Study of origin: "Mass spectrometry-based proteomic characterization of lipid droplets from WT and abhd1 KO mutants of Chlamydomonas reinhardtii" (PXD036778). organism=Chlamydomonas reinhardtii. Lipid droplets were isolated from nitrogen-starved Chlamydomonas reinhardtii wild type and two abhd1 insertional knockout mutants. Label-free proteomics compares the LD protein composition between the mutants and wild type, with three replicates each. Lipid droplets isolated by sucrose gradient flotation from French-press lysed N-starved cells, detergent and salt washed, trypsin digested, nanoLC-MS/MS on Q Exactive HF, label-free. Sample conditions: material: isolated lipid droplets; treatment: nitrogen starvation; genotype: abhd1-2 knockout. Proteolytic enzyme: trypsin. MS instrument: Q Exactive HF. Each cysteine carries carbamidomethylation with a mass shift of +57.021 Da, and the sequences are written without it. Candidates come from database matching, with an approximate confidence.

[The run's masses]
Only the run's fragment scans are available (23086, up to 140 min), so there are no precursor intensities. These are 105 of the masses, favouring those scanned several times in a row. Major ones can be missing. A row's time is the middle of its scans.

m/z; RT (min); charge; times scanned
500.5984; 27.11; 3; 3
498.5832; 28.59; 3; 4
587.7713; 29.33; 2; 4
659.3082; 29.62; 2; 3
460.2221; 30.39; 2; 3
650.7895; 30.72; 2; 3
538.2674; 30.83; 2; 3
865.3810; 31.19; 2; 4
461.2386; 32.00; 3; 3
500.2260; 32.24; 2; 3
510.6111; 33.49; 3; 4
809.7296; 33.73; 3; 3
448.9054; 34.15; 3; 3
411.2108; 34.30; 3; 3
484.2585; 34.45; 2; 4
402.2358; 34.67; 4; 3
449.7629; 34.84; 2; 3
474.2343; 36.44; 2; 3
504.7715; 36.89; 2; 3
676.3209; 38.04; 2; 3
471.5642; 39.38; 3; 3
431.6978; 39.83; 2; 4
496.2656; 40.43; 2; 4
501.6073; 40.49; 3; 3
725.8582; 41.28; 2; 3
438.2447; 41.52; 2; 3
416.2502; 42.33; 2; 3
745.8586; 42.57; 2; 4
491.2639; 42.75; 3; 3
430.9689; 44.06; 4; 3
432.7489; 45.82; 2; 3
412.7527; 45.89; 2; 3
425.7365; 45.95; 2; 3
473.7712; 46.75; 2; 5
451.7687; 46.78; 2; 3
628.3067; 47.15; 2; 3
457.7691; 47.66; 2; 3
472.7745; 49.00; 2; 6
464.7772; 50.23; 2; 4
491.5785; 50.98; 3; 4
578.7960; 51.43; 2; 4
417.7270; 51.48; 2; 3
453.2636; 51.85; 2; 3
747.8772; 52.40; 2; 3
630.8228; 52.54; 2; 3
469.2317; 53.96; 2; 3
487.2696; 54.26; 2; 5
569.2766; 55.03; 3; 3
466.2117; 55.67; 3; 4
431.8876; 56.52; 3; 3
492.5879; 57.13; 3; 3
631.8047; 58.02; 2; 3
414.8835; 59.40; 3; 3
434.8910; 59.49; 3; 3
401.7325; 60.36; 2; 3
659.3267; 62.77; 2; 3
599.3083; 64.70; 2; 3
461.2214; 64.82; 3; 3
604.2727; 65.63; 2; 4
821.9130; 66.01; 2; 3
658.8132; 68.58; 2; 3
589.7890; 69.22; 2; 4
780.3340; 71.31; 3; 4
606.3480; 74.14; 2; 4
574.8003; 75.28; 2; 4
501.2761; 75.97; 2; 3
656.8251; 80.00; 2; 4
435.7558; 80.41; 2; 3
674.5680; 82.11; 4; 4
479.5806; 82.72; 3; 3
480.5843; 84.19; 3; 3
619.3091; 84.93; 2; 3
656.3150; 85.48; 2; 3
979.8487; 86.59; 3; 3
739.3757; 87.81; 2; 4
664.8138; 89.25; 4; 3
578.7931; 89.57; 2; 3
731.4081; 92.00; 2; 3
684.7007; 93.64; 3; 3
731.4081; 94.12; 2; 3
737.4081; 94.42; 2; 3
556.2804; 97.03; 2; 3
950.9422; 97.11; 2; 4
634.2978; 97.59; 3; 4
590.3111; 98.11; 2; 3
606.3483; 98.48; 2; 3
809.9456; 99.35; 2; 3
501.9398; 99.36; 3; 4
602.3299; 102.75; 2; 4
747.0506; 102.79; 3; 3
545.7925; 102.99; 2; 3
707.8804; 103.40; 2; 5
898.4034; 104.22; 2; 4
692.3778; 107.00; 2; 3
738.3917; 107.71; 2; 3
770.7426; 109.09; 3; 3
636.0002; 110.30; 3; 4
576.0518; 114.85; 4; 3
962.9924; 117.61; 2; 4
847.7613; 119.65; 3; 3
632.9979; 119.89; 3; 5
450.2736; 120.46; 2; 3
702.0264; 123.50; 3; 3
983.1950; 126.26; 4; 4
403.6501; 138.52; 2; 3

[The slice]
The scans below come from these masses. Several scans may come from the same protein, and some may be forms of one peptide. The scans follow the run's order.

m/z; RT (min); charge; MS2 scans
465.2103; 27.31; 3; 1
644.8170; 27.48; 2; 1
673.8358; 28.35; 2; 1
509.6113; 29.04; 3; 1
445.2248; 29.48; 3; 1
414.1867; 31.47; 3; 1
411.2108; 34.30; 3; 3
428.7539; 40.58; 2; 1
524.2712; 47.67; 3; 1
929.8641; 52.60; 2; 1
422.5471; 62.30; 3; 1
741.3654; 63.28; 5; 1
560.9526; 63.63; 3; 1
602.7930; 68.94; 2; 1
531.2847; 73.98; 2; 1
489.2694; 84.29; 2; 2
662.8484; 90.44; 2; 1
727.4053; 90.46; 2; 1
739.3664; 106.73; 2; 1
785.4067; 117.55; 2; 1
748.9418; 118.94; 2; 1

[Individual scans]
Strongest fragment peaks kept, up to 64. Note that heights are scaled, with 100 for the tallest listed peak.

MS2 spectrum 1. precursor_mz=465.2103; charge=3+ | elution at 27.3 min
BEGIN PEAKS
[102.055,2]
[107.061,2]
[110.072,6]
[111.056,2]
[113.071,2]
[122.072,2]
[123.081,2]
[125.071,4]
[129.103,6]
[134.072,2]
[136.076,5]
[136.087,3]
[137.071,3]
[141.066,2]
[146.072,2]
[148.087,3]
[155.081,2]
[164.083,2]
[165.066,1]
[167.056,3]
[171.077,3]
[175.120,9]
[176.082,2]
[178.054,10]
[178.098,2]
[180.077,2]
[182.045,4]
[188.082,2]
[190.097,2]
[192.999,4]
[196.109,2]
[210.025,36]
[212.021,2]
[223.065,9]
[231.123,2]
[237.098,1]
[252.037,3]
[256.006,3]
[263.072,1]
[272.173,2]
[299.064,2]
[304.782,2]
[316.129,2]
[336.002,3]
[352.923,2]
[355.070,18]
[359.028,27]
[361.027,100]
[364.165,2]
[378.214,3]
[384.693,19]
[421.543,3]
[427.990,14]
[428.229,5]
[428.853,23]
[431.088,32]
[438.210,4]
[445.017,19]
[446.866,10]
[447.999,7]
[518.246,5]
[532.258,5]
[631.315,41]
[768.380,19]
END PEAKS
Shortlist:
#1 DM(ox)YSIHGEQAAR (90%)
Protein: Protein kinase domain-containing protein (CHLRE_03g168150v5, A0A2K3DWW9)
Fragment annotation:
175.12	y1
631.32	y6
768.38	y7
384.69	y7++
263.07	b2
428.23	y4-NH3
102.06	E immonium
110.07	H immonium
136.08	Y immonium

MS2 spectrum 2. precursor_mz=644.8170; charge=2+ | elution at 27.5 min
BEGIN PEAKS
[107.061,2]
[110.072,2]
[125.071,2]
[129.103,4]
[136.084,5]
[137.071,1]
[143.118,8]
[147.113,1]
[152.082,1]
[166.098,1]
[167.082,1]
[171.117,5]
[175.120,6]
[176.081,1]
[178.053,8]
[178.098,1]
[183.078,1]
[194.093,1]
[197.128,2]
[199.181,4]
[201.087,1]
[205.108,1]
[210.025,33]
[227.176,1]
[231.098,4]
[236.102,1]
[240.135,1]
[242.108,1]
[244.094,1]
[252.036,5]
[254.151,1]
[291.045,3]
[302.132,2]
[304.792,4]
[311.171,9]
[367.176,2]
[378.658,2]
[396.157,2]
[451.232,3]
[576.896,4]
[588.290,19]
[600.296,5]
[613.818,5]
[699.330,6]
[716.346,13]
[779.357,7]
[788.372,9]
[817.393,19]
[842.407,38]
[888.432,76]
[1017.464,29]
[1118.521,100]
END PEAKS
Shortlist:
#1 AVTEATQHFER (99%)
Protein: NAD(P) transhydrogenase, mitochondrial (CHLRE_01g054500v5, A8JCP5)
Fragment annotation:
175.12	y1
451.23	y3
588.29	y4
716.35	y5
817.39	y6
888.43	y7
1017.46	y8
1118.52	y9
699.33	y5-NH3
600.30	y10-H2O++
254.15	b3-H2O
143.12	a2
183.08	internal-EA-H2O
201.09	internal-EA
231.10	internal-TE
110.07	H immonium

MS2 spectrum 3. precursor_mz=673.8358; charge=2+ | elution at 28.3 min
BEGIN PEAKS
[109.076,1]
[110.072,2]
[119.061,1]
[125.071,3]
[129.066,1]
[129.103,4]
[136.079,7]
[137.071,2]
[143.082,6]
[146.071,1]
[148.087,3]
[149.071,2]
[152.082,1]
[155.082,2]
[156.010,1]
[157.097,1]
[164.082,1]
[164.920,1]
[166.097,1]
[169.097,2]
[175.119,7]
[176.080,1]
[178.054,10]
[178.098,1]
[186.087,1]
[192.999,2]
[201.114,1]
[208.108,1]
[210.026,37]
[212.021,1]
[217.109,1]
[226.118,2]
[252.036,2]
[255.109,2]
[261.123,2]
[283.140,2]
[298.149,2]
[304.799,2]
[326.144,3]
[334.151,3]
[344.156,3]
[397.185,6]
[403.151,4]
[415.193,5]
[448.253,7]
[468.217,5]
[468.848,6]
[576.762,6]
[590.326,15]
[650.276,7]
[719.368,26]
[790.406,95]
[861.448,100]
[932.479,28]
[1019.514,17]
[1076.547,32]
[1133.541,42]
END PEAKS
Shortlist:
#1 AAAGGSAAAEAAATTR (99%)
Protein: ACB domain-containing protein (CHLRE_02g074650v5, A0A2K3E021)
Fragment annotation:
175.12	y1
448.25	y4
590.33	y6
719.37	y7
790.41	y8
861.45	y9
932.48	y10
1019.51	y11
143.08	b2
415.19	b6
125.07	b2-H2O
397.19	b6-H2O
468.22	b7-H2O
129.07	internal-AG
186.09	internal-AGG

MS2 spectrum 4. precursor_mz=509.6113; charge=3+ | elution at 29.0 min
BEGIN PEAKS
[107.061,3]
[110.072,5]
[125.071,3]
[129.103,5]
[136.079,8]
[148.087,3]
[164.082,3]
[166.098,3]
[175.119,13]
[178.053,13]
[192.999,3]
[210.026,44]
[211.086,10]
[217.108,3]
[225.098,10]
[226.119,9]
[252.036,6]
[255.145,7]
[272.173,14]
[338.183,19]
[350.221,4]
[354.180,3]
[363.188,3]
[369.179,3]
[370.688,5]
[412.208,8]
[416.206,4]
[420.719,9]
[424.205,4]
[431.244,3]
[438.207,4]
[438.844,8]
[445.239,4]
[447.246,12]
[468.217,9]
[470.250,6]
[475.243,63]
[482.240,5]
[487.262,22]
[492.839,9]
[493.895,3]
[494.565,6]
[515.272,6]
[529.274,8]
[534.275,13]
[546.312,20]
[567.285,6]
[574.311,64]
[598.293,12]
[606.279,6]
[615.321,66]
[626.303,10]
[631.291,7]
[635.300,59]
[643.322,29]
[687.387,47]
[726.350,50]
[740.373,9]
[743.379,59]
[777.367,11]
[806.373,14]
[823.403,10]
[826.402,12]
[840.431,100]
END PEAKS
Shortlist:
#1 SHLHVLPQQNTPR (99%)
Protein: histidine kinase (CHLRE_02g074150v5, A0A2K3E007)
Fragment annotation:
175.12	y1
272.17	y2
487.26	y4
615.32	y5
743.38	y6
840.43	y7
420.72	y7++
225.10	b2
338.18	b3
475.24	b4
574.31	b5
687.39	b6
255.15	y2-NH3
598.29	y5-NH3
726.35	y6-NH3
363.19	y6-H2O++
823.40	y7-NH3
412.21	y7-NH3++
447.25	a4
546.31	a5
226.12	internal-PQ
350.22	internal-LHV
354.18	internal-PQQ
468.22	internal-PQQN
110.07	H immonium

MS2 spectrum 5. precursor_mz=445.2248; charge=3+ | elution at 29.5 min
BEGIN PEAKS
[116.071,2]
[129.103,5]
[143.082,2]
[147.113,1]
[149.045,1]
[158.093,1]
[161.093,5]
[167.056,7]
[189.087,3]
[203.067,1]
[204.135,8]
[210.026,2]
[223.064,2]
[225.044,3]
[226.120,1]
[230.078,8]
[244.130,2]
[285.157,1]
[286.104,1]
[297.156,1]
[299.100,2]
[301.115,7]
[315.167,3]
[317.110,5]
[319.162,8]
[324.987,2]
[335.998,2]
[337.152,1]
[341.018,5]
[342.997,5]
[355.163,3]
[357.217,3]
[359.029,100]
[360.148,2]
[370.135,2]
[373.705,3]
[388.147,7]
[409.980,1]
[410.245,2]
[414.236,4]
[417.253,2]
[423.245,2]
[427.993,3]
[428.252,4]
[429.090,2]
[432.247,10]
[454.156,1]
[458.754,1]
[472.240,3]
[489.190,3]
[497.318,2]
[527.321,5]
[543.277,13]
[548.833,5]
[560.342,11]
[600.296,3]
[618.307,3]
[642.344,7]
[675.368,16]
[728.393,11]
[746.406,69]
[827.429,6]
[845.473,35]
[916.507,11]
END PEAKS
Shortlist:
#1 TSDNAVADKIDGK (99%)
Protein: Flagellar associated protein (CHLRE_02g081050v5, A0A2K3E0J7)
Fragment annotation:
147.11	y1
204.14	y2
319.16	y3
432.25	y4
560.34	y5
675.37	y6
746.41	y7
373.71	y7++
845.47	y8
423.25	y8++
916.51	y9
189.09	b2
489.19	b5
129.10	y1-H2O
414.24	y4-H2O
728.39	y7-H2O
286.10	b3-H2O
161.09	a2
203.07	internal-SD
230.08	internal-DN
244.13	internal-DK
285.16	internal-NAV
299.10	internal-SDN-H2O
301.12	internal-DNA
315.17	internal-ADK
317.11	internal-SDN
357.22	internal-DKI
388.15	internal-SDNA
428.25	internal-ADKI
472.24	internal-DKID

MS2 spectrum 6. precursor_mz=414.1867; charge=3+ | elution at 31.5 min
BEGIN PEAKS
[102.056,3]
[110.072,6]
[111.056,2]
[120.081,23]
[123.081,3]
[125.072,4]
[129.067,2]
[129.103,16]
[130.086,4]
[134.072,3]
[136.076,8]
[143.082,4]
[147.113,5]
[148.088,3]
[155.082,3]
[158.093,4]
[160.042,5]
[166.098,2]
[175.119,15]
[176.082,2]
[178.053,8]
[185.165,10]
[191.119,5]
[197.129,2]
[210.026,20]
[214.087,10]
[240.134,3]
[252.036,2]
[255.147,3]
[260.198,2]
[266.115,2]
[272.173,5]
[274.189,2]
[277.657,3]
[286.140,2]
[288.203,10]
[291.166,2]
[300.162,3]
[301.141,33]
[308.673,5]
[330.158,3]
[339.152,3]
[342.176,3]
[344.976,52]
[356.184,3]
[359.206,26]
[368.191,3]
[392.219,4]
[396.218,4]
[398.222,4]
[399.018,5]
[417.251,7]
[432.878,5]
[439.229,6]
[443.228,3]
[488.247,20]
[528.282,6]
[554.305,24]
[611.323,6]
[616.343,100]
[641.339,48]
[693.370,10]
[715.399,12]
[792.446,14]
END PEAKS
Shortlist:
#1 FMSSM(ox)SHELR (60%)
#2 FM(ox)SSMSHELR (35%)
The site of the modification is ambiguous.
Protein: histidine kinase (CHLRE_02g074150v5, A0A2K3E007)
Fragment annotation (top candidate):
175.12	y1
288.20	y2
417.25	y3
554.31	y4
277.66	y4++
641.34	y5
158.09	y1-NH3
102.06	E immonium
110.07	H immonium
120.08	F immonium

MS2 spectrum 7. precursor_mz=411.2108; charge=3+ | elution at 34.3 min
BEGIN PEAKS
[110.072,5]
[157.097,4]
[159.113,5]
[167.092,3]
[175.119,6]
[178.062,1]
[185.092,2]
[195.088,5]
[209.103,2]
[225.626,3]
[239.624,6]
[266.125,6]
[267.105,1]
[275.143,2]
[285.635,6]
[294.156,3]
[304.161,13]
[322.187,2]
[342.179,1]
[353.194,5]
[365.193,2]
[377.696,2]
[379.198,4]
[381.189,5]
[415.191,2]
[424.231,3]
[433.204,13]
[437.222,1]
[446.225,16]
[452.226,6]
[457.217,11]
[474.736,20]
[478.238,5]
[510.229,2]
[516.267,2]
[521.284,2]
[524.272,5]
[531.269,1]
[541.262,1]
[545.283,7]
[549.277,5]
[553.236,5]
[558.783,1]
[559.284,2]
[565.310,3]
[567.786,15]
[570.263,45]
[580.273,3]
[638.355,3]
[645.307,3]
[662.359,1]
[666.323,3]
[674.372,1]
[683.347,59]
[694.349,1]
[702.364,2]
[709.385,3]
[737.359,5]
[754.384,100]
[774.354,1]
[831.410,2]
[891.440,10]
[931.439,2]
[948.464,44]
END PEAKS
Shortlist:
#1 AGAGAGAGGIM(ox)VQR (55%)
#2 something else (45%)
Protein: Metallo-beta-lactamase domain-containing protein (CHLRE_12g492250v5, A0A2K3D1X6), if the peptide is right
Fragment annotation:
175.12	y1
549.28	y4
275.14	y4++
662.36	y5
424.23	y8++
570.26	b9
683.35	b10
531.27	y4-H2O
702.36	y6-NH3

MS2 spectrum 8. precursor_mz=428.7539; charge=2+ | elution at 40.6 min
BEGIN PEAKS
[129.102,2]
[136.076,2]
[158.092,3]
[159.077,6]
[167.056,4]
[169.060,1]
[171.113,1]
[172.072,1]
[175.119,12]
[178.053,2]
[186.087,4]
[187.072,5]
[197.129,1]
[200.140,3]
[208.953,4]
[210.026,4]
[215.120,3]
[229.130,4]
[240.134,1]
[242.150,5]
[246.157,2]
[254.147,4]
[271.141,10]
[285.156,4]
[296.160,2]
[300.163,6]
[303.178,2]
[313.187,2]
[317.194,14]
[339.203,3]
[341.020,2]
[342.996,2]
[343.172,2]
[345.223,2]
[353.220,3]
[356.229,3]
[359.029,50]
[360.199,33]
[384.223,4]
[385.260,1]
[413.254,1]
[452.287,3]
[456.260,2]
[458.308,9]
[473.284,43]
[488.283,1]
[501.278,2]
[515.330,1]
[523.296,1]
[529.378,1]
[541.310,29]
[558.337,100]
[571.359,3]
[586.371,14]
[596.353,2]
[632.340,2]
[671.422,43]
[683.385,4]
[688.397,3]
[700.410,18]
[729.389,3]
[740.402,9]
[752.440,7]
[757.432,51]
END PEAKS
Shortlist:
#1 VGNLLGAGR (98%)
Protein: Protein DETOXIFICATION (CHLRE_14g610750v5, A0A2K3CX79)
Fragment annotation:
175.12	y1
303.18	y3
360.20	y4
473.28	y5
586.37	y6
700.41	y7
757.43	y8
271.14	b3
384.22	b4
158.09	y1-NH3
343.17	y4-NH3
456.26	y5-NH3
683.39	y7-NH3
740.40	y8-NH3
129.10	a2
356.23	a4
186.09	internal-GAG
242.15	internal-LGA
285.16	internal-GNL

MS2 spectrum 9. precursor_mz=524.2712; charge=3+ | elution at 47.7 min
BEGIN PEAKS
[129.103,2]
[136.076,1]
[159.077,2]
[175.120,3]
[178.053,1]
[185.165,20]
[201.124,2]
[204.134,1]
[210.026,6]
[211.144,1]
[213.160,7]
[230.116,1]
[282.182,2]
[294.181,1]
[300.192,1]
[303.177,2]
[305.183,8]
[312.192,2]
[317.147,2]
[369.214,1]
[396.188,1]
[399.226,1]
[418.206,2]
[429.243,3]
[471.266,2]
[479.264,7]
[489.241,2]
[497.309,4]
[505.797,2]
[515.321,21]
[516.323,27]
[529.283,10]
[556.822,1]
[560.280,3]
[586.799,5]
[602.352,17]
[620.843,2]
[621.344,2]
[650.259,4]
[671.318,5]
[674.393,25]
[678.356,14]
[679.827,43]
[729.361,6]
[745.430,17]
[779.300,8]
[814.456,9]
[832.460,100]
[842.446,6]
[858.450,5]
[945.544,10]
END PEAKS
Shortlist:
#1 LVGEDAEHRELFR (99%)
Protein: ABC transporter domain-containing protein (CHLRE_15g637761v5, A0A2K3CWL4)
Fragment annotation:
175.12	y1
429.24	y6++
529.28	y8++
586.80	y9++
679.83	y11++
729.36	y12++
213.16	b2
399.23	b4
671.32	y11-NH3++
185.17	a2

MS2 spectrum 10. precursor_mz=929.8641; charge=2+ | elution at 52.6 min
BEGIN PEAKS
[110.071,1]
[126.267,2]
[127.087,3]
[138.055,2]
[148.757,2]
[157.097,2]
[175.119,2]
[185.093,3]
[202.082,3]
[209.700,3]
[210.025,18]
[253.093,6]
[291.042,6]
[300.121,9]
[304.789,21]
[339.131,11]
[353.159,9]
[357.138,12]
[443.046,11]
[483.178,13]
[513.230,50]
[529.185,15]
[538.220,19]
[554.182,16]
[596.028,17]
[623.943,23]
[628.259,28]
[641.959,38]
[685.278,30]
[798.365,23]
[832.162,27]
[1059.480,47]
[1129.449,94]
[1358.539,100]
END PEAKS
Shortlist:
#1 SGGPSDGGDSEDLGDHDEL (90%)
Protein: Uncharacterized protein (CHLRE_02g080700v5, A8I7T8)
Fragment annotation:
513.23	y4
628.26	y5
685.28	y6
798.37	y7
1129.45	y10
1358.54	y13
202.08	b3
483.18	b6-H2O
157.10	internal-PS-CO
185.09	internal-PS
253.09	internal-DH
300.12	internal-PSD
357.14	internal-GPSD
110.07	H immonium

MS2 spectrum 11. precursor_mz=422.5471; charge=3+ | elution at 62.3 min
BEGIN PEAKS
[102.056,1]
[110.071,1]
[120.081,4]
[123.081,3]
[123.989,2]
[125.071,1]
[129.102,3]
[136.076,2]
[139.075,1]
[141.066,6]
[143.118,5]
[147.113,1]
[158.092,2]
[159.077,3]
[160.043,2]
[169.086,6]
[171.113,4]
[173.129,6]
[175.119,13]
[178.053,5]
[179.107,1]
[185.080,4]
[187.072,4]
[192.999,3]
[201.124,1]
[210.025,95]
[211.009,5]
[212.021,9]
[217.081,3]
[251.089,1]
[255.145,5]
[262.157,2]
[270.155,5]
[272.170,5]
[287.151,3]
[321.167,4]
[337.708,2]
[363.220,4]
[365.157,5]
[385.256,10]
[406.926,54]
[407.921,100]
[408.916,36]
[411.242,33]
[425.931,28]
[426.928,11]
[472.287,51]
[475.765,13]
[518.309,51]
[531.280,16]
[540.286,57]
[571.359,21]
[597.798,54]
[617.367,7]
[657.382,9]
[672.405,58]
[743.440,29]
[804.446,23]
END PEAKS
Shortlist:
#1 ADEEFRPFVR (99%)
Protein: Protein RER1 (CHLRE_12g555350v5, A0A2K3D5V5)
Fragment annotation:
175.12	y1
518.31	y4
337.71	y5++
411.24	y6++
475.77	y7++
540.29	y8++
597.80	y9++
187.07	b2
158.09	y1-NH3
657.38	y5-NH3
804.45	y6-NH3
531.28	y8-H2O++
159.08	a2
102.06	E immonium
120.08	F immonium

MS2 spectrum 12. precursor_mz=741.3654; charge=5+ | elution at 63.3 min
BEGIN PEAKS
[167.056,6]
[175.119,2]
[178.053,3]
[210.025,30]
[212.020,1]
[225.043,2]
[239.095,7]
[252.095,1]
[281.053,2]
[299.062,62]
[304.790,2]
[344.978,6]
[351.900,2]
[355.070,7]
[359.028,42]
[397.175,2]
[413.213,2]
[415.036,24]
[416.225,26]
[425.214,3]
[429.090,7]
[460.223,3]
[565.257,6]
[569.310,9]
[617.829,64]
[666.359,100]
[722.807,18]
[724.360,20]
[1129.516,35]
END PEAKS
Shortlist:
#1 IHSEHPNEGQPQM(ox)TPTESVAAIPPPEHSQLATVR via the M+1 peak (55%)
#2 something else (45%)
Protein: histidine kinase (CHLRE_02g074150v5, A0A2K3E007), if the peptide is right
Fragment annotation:
175.12	y1
569.31	y10++
617.83	y11++
666.36	y12++
1129.52	b10
565.26	b10++

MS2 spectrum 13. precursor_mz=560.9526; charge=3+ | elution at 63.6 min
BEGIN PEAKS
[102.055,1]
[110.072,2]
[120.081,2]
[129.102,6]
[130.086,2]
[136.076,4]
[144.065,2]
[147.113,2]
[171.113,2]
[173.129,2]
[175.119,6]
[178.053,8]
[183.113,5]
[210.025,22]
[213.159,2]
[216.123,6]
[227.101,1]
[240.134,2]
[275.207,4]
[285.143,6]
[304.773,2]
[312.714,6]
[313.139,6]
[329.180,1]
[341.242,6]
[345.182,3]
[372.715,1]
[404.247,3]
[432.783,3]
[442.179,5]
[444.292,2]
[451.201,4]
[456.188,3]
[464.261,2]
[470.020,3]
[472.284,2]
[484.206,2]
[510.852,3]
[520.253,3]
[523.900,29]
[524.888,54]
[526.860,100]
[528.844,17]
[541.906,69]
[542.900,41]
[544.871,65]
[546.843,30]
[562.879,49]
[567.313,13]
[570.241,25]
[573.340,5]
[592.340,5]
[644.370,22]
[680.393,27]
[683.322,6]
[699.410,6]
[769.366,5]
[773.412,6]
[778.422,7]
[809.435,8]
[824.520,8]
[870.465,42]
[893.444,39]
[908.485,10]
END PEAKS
Shortlist:
#1 NHFNGLQPEAEAVVR (90%)
Protein: Sulfotransferase (CHLRE_08g358547v5, A0A2K3DG96)
Fragment annotation:
175.12	y1
444.29	y4
573.34	y5
644.37	y6
773.41	y7
870.47	y8
570.24	b5
683.32	b6
102.06	E immonium
110.07	H immonium
120.08	F immonium

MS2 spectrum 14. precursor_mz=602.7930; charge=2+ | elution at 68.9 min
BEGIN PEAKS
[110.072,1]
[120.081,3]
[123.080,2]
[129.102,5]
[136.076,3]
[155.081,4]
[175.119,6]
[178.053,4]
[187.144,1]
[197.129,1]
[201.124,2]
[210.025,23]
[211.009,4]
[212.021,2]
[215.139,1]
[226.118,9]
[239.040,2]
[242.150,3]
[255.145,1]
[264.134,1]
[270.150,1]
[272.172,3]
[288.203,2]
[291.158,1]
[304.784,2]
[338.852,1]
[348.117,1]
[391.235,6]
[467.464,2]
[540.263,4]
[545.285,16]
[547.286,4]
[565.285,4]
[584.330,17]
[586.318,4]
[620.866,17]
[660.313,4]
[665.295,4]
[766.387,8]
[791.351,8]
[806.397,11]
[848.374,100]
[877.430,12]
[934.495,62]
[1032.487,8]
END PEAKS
Shortlist:
#1 ATAIGMDCIPR (99%)
Protein: NAD(P) transhydrogenase, mitochondrial (CHLRE_01g054500v5, A8JCP5)
Fragment annotation:
175.12	y1
272.17	y2
791.35	y6
848.37	y7
1032.49	y9
545.29	b6
660.31	b7
255.15	y2-NH3
155.08	b2-H2O
226.12	b3-H2O
242.15	internal-AIG

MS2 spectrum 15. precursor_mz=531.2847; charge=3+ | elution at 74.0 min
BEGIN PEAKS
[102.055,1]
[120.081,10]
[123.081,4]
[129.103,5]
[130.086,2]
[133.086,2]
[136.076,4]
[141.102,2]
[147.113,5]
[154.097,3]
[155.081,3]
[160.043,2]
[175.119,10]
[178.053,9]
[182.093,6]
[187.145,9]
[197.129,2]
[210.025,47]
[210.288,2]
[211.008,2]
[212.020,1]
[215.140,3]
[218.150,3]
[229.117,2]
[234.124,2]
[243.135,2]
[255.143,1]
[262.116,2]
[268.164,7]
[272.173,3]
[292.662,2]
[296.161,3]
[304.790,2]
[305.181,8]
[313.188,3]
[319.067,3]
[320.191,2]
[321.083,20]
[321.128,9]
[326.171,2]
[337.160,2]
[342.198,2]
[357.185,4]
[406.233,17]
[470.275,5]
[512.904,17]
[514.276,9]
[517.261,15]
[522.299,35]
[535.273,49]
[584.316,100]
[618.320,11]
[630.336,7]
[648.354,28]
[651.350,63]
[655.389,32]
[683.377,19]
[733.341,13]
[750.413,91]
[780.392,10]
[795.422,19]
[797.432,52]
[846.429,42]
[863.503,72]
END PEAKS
Shortlist:
#1 ARELNVNFIETSAK (99%)
Protein: Uncharacterized protein (CHLRE_01g047550v5, A8HN42)
Fragment annotation:
147.11	y1
218.15	y2
305.18	y3
406.23	y4
535.27	y5
648.35	y6
795.42	y7
357.19	b3
470.28	b4
584.32	b5
292.66	b5++
683.38	b6
342.20	b6++
797.43	b7
129.10	y1-H2O
130.09	y1-NH3
517.26	y5-H2O
630.34	y6-H2O
780.39	b7-NH3
655.39	a6
102.06	E immonium
120.08	F immonium

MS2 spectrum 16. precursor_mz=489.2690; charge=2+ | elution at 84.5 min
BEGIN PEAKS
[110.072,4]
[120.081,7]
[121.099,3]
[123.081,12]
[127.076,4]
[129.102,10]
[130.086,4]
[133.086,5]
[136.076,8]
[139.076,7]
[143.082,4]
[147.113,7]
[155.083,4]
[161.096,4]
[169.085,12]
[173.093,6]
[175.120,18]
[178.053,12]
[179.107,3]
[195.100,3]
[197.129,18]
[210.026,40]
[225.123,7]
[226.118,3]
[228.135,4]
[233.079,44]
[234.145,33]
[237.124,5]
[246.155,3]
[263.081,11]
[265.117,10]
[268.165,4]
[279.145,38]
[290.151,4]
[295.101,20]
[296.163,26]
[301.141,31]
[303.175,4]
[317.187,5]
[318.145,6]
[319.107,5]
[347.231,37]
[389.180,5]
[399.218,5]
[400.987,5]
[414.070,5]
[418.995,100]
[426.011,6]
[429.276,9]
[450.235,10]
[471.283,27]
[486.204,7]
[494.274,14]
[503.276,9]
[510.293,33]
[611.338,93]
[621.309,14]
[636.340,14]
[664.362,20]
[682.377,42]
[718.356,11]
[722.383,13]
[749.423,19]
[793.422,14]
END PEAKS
Shortlist:
#1 (pyro)-QLAATYLSK (99%)
Protein: Flagellar associated protein (CHLRE_02g081050v5, A0A2K3E0J7)
Fragment annotation:
147.11	y1
234.15	y2
347.23	y3
510.29	y4
611.34	y5
682.38	y6
225.12	b2
296.16	b3
129.10	y1-H2O
130.09	y1-NH3
664.36	y6-H2O
450.24	b5-H2O
197.13	a2
268.17	a3
136.08	Y immonium

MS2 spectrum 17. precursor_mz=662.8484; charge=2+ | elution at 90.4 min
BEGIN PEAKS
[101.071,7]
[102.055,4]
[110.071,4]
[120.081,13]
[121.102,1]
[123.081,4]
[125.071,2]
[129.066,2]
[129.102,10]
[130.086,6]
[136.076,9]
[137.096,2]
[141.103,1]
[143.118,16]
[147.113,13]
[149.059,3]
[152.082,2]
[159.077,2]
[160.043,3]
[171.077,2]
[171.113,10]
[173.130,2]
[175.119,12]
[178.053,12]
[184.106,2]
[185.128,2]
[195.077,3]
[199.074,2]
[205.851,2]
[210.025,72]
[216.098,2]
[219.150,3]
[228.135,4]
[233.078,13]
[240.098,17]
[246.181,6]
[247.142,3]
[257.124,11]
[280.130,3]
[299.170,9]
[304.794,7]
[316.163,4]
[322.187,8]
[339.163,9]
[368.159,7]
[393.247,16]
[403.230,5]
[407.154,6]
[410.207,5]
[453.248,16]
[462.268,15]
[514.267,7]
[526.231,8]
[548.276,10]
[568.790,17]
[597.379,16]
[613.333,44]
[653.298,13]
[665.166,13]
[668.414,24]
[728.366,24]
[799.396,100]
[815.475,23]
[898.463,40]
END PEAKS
Shortlist:
#1 GIQQVADGYFVK (99%)
Protein: ABC transporter domain-containing protein (CHLRE_15g637761v5, A0A2K3CWL4)
Fragment annotation:
147.11	y1
246.18	y2
393.25	y3
613.33	y5
728.37	y6
799.40	y7
898.46	y8
171.11	b2
299.17	b3
129.10	y1-H2O
130.09	y1-NH3
568.79	y10-H2O++
410.21	b4-NH3
143.12	a2
219.15	internal-FV-CO
228.14	internal-QV
247.14	internal-FV
257.12	internal-QQ
368.16	internal-GYF
407.15	internal-ADGY
101.07	Q immonium
120.08	F immonium
136.08	Y immonium

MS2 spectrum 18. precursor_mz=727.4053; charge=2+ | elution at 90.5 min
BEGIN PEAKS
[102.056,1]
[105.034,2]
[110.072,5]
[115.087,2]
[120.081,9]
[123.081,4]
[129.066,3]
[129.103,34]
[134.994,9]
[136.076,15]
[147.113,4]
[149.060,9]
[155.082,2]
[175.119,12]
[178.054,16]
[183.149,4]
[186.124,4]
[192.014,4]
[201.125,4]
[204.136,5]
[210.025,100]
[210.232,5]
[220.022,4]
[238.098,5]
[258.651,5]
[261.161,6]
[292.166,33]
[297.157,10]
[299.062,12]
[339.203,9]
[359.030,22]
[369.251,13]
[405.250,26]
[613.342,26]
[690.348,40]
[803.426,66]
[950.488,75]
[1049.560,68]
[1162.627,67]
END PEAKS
Shortlist:
#1 YKLVFLGDQSVGK (99%)
Protein: Uncharacterized protein (CHLRE_01g047550v5, A8HN42)
Fragment annotation:
147.11	y1
204.14	y2
690.35	y7
803.43	y8
950.49	y9
1049.56	y10
292.17	b2
405.25	b3
129.10	y1-H2O
186.12	y2-H2O
261.16	internal-FL
120.08	F immonium
136.08	Y immonium

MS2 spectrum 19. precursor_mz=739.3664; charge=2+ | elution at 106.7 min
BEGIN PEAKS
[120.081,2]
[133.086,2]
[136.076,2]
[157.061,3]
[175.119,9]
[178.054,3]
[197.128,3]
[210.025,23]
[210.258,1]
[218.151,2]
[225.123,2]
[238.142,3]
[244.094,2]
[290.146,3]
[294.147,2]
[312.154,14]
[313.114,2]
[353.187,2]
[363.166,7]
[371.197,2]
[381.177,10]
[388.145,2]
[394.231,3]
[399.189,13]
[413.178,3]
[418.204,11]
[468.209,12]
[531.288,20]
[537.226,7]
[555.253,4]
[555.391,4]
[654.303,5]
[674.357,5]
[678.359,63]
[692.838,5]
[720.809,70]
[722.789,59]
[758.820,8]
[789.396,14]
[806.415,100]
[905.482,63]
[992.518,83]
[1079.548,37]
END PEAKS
Shortlist:
#1 (pyro)-QISSSSVQFLQDR (99%)
Protein: Flagellar associated protein (CHLRE_02g081050v5, A0A2K3E0J7)
Fragment annotation:
175.12	y1
290.15	y2
418.20	y3
531.29	y4
678.36	y5
806.42	y6
905.48	y7
992.52	y8
1079.55	y9
225.12	b2
312.15	b3
399.19	b4
789.40	y6-NH3
294.15	b3-H2O
381.18	b4-H2O
468.21	b5-H2O
654.30	b7-H2O
197.13	a2
244.09	internal-QD
120.08	F immonium

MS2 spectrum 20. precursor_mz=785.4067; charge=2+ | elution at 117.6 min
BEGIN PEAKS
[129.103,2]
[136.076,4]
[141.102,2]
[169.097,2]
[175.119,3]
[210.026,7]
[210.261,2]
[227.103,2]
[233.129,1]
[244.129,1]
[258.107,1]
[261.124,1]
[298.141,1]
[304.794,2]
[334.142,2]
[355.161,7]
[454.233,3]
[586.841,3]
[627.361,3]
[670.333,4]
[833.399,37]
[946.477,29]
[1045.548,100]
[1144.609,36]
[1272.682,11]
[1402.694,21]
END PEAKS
Shortlist:
#1 APEQVVLYFNAYR (99%)
Protein: Flagellar associated protein (CHLRE_02g081050v5, A0A2K3E0J7)
Fragment annotation:
175.12	y1
670.33	y5
833.40	y6
946.48	y7
1045.55	y8
1144.61	y9
1272.68	y10
169.10	b2
298.14	b3
141.10	a2
227.10	internal-PE
258.11	internal-EQ
355.16	internal-PEQ
454.23	internal-PEQV
136.08	Y immonium

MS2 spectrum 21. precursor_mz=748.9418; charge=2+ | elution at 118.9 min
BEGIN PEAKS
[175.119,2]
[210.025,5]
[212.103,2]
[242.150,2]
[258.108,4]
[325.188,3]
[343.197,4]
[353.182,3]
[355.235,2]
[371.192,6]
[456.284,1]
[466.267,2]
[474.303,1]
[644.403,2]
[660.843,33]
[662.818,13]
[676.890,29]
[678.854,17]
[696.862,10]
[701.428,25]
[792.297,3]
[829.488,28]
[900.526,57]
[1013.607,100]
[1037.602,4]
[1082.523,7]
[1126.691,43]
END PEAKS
Shortlist:
#1 EAGLILAQGGLLVSR (99%)
Protein: ABC transporter domain-containing protein (CHLRE_15g637761v5, A0A2K3CWL4)
Fragment annotation:
175.12	y1
474.30	y4
644.40	y6
701.43	y7
829.49	y8
900.53	y9
1013.61	y10
1126.69	y11
258.11	b3
371.19	b4
353.18	b4-H2O
466.27	b5-H2O
343.20	a4
242.15	internal-AGL
355.24	internal-AGLI

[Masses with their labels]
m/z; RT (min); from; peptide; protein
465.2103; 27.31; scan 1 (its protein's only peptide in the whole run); DM(ox)YSIHGEQAAR; Protein kinase domain-containing protein (A0A2K3DWW9) (rests on one peptide)
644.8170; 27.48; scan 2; AVTEATQHFER; NAD(P) transhydrogenase, mitochondrial (A8JCP5)
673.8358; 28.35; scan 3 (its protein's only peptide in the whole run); AAAGGSAAAEAAATTR; ACB domain-containing protein (A0A2K3E021) (rests on one peptide)
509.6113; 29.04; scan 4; SHLHVLPQQNTPR; histidine kinase (A0A2K3E007)
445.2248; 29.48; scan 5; TSDNAVADKIDGK; Flagellar associated protein (A0A2K3E0J7)
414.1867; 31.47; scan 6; FMSSM(ox)SHELR (site uncertain); histidine kinase (A0A2K3E007)
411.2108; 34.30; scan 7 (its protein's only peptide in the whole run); AGAGAGAGGIM(ox)VQR (uncertain); Metallo-beta-lactamase domain-containing protein (A0A2K3D1X6), if the peptide is right (rests on one peptide)
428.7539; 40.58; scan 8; VGNLLGAGR; Protein DETOXIFICATION (A0A2K3CX79)
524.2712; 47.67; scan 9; LVGEDAEHRELFR; ABC transporter domain-containing protein (A0A2K3CWL4)
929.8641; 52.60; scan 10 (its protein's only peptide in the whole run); SGGPSDGGDSEDLGDHDEL; Uncharacterized protein (A8I7T8) (rests on one peptide)
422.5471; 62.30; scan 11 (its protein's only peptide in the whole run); ADEEFRPFVR; Protein RER1 (A0A2K3D5V5) (rests on one peptide)
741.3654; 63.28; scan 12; IHSEHPNEGQPQM(ox)TPTESVAAIPPPEHSQLATVR via the M+1 peak (uncertain); histidine kinase (A0A2K3E007), if the peptide is right
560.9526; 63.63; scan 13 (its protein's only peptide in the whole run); NHFNGLQPEAEAVVR; Sulfotransferase (A0A2K3DG96) (rests on one peptide)
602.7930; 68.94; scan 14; ATAIGMDCIPR; NAD(P) transhydrogenase, mitochondrial (A8JCP5)
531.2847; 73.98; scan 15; ARELNVNFIETSAK; Uncharacterized protein (A8HN42)
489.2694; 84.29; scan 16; (pyro)-QLAATYLSK; Flagellar associated protein (A0A2K3E0J7)
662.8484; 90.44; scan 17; GIQQVADGYFVK; ABC transporter domain-containing protein (A0A2K3CWL4)
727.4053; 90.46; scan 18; YKLVFLGDQSVGK; Uncharacterized protein (A8HN42)
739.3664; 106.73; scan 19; (pyro)-QISSSSVQFLQDR; Flagellar associated protein (A0A2K3E0J7)
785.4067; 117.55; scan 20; APEQVVLYFNAYR; Flagellar associated protein (A0A2K3E0J7)
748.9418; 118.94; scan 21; EAGLILAQGGLLVSR; ABC transporter domain-containing protein (A0A2K3CWL4)

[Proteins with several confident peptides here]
- Scans 2 and 14: 2 peptides of NAD(P) transhydrogenase, mitochondrial (CHLRE_01g054500v5, A8JCP5). These scans cover residues 179-189 and 211-221 of its 1094 residues.
- Scans 4 and 6: 2 peptides of histidine kinase (CHLRE_02g074150v5, A0A2K3E007). These scans cover residues 332-341 and 1370-1382 of its 1501 residues. Scan 12 may belong here too.
- Scans 5, 16, 19 and 20: 4 peptides of Flagellar associated protein (CHLRE_02g081050v5, A0A2K3E0J7). These scans cover residues 48-60, 165-177, 237-245 and 269-281 of its 529 residues.
- Scans 9, 17 and 21: 3 peptides of ABC transporter domain-containing protein (CHLRE_15g637761v5, A0A2K3CWL4). These scans cover residues 97-111, 327-338 and 439-451 of its 786 residues.
- Scans 15 and 18: 2 peptides of Uncharacterized protein (CHLRE_01g047550v5, A8HN42). These scans cover residues 12-24 and 143-156 of its 211 residues.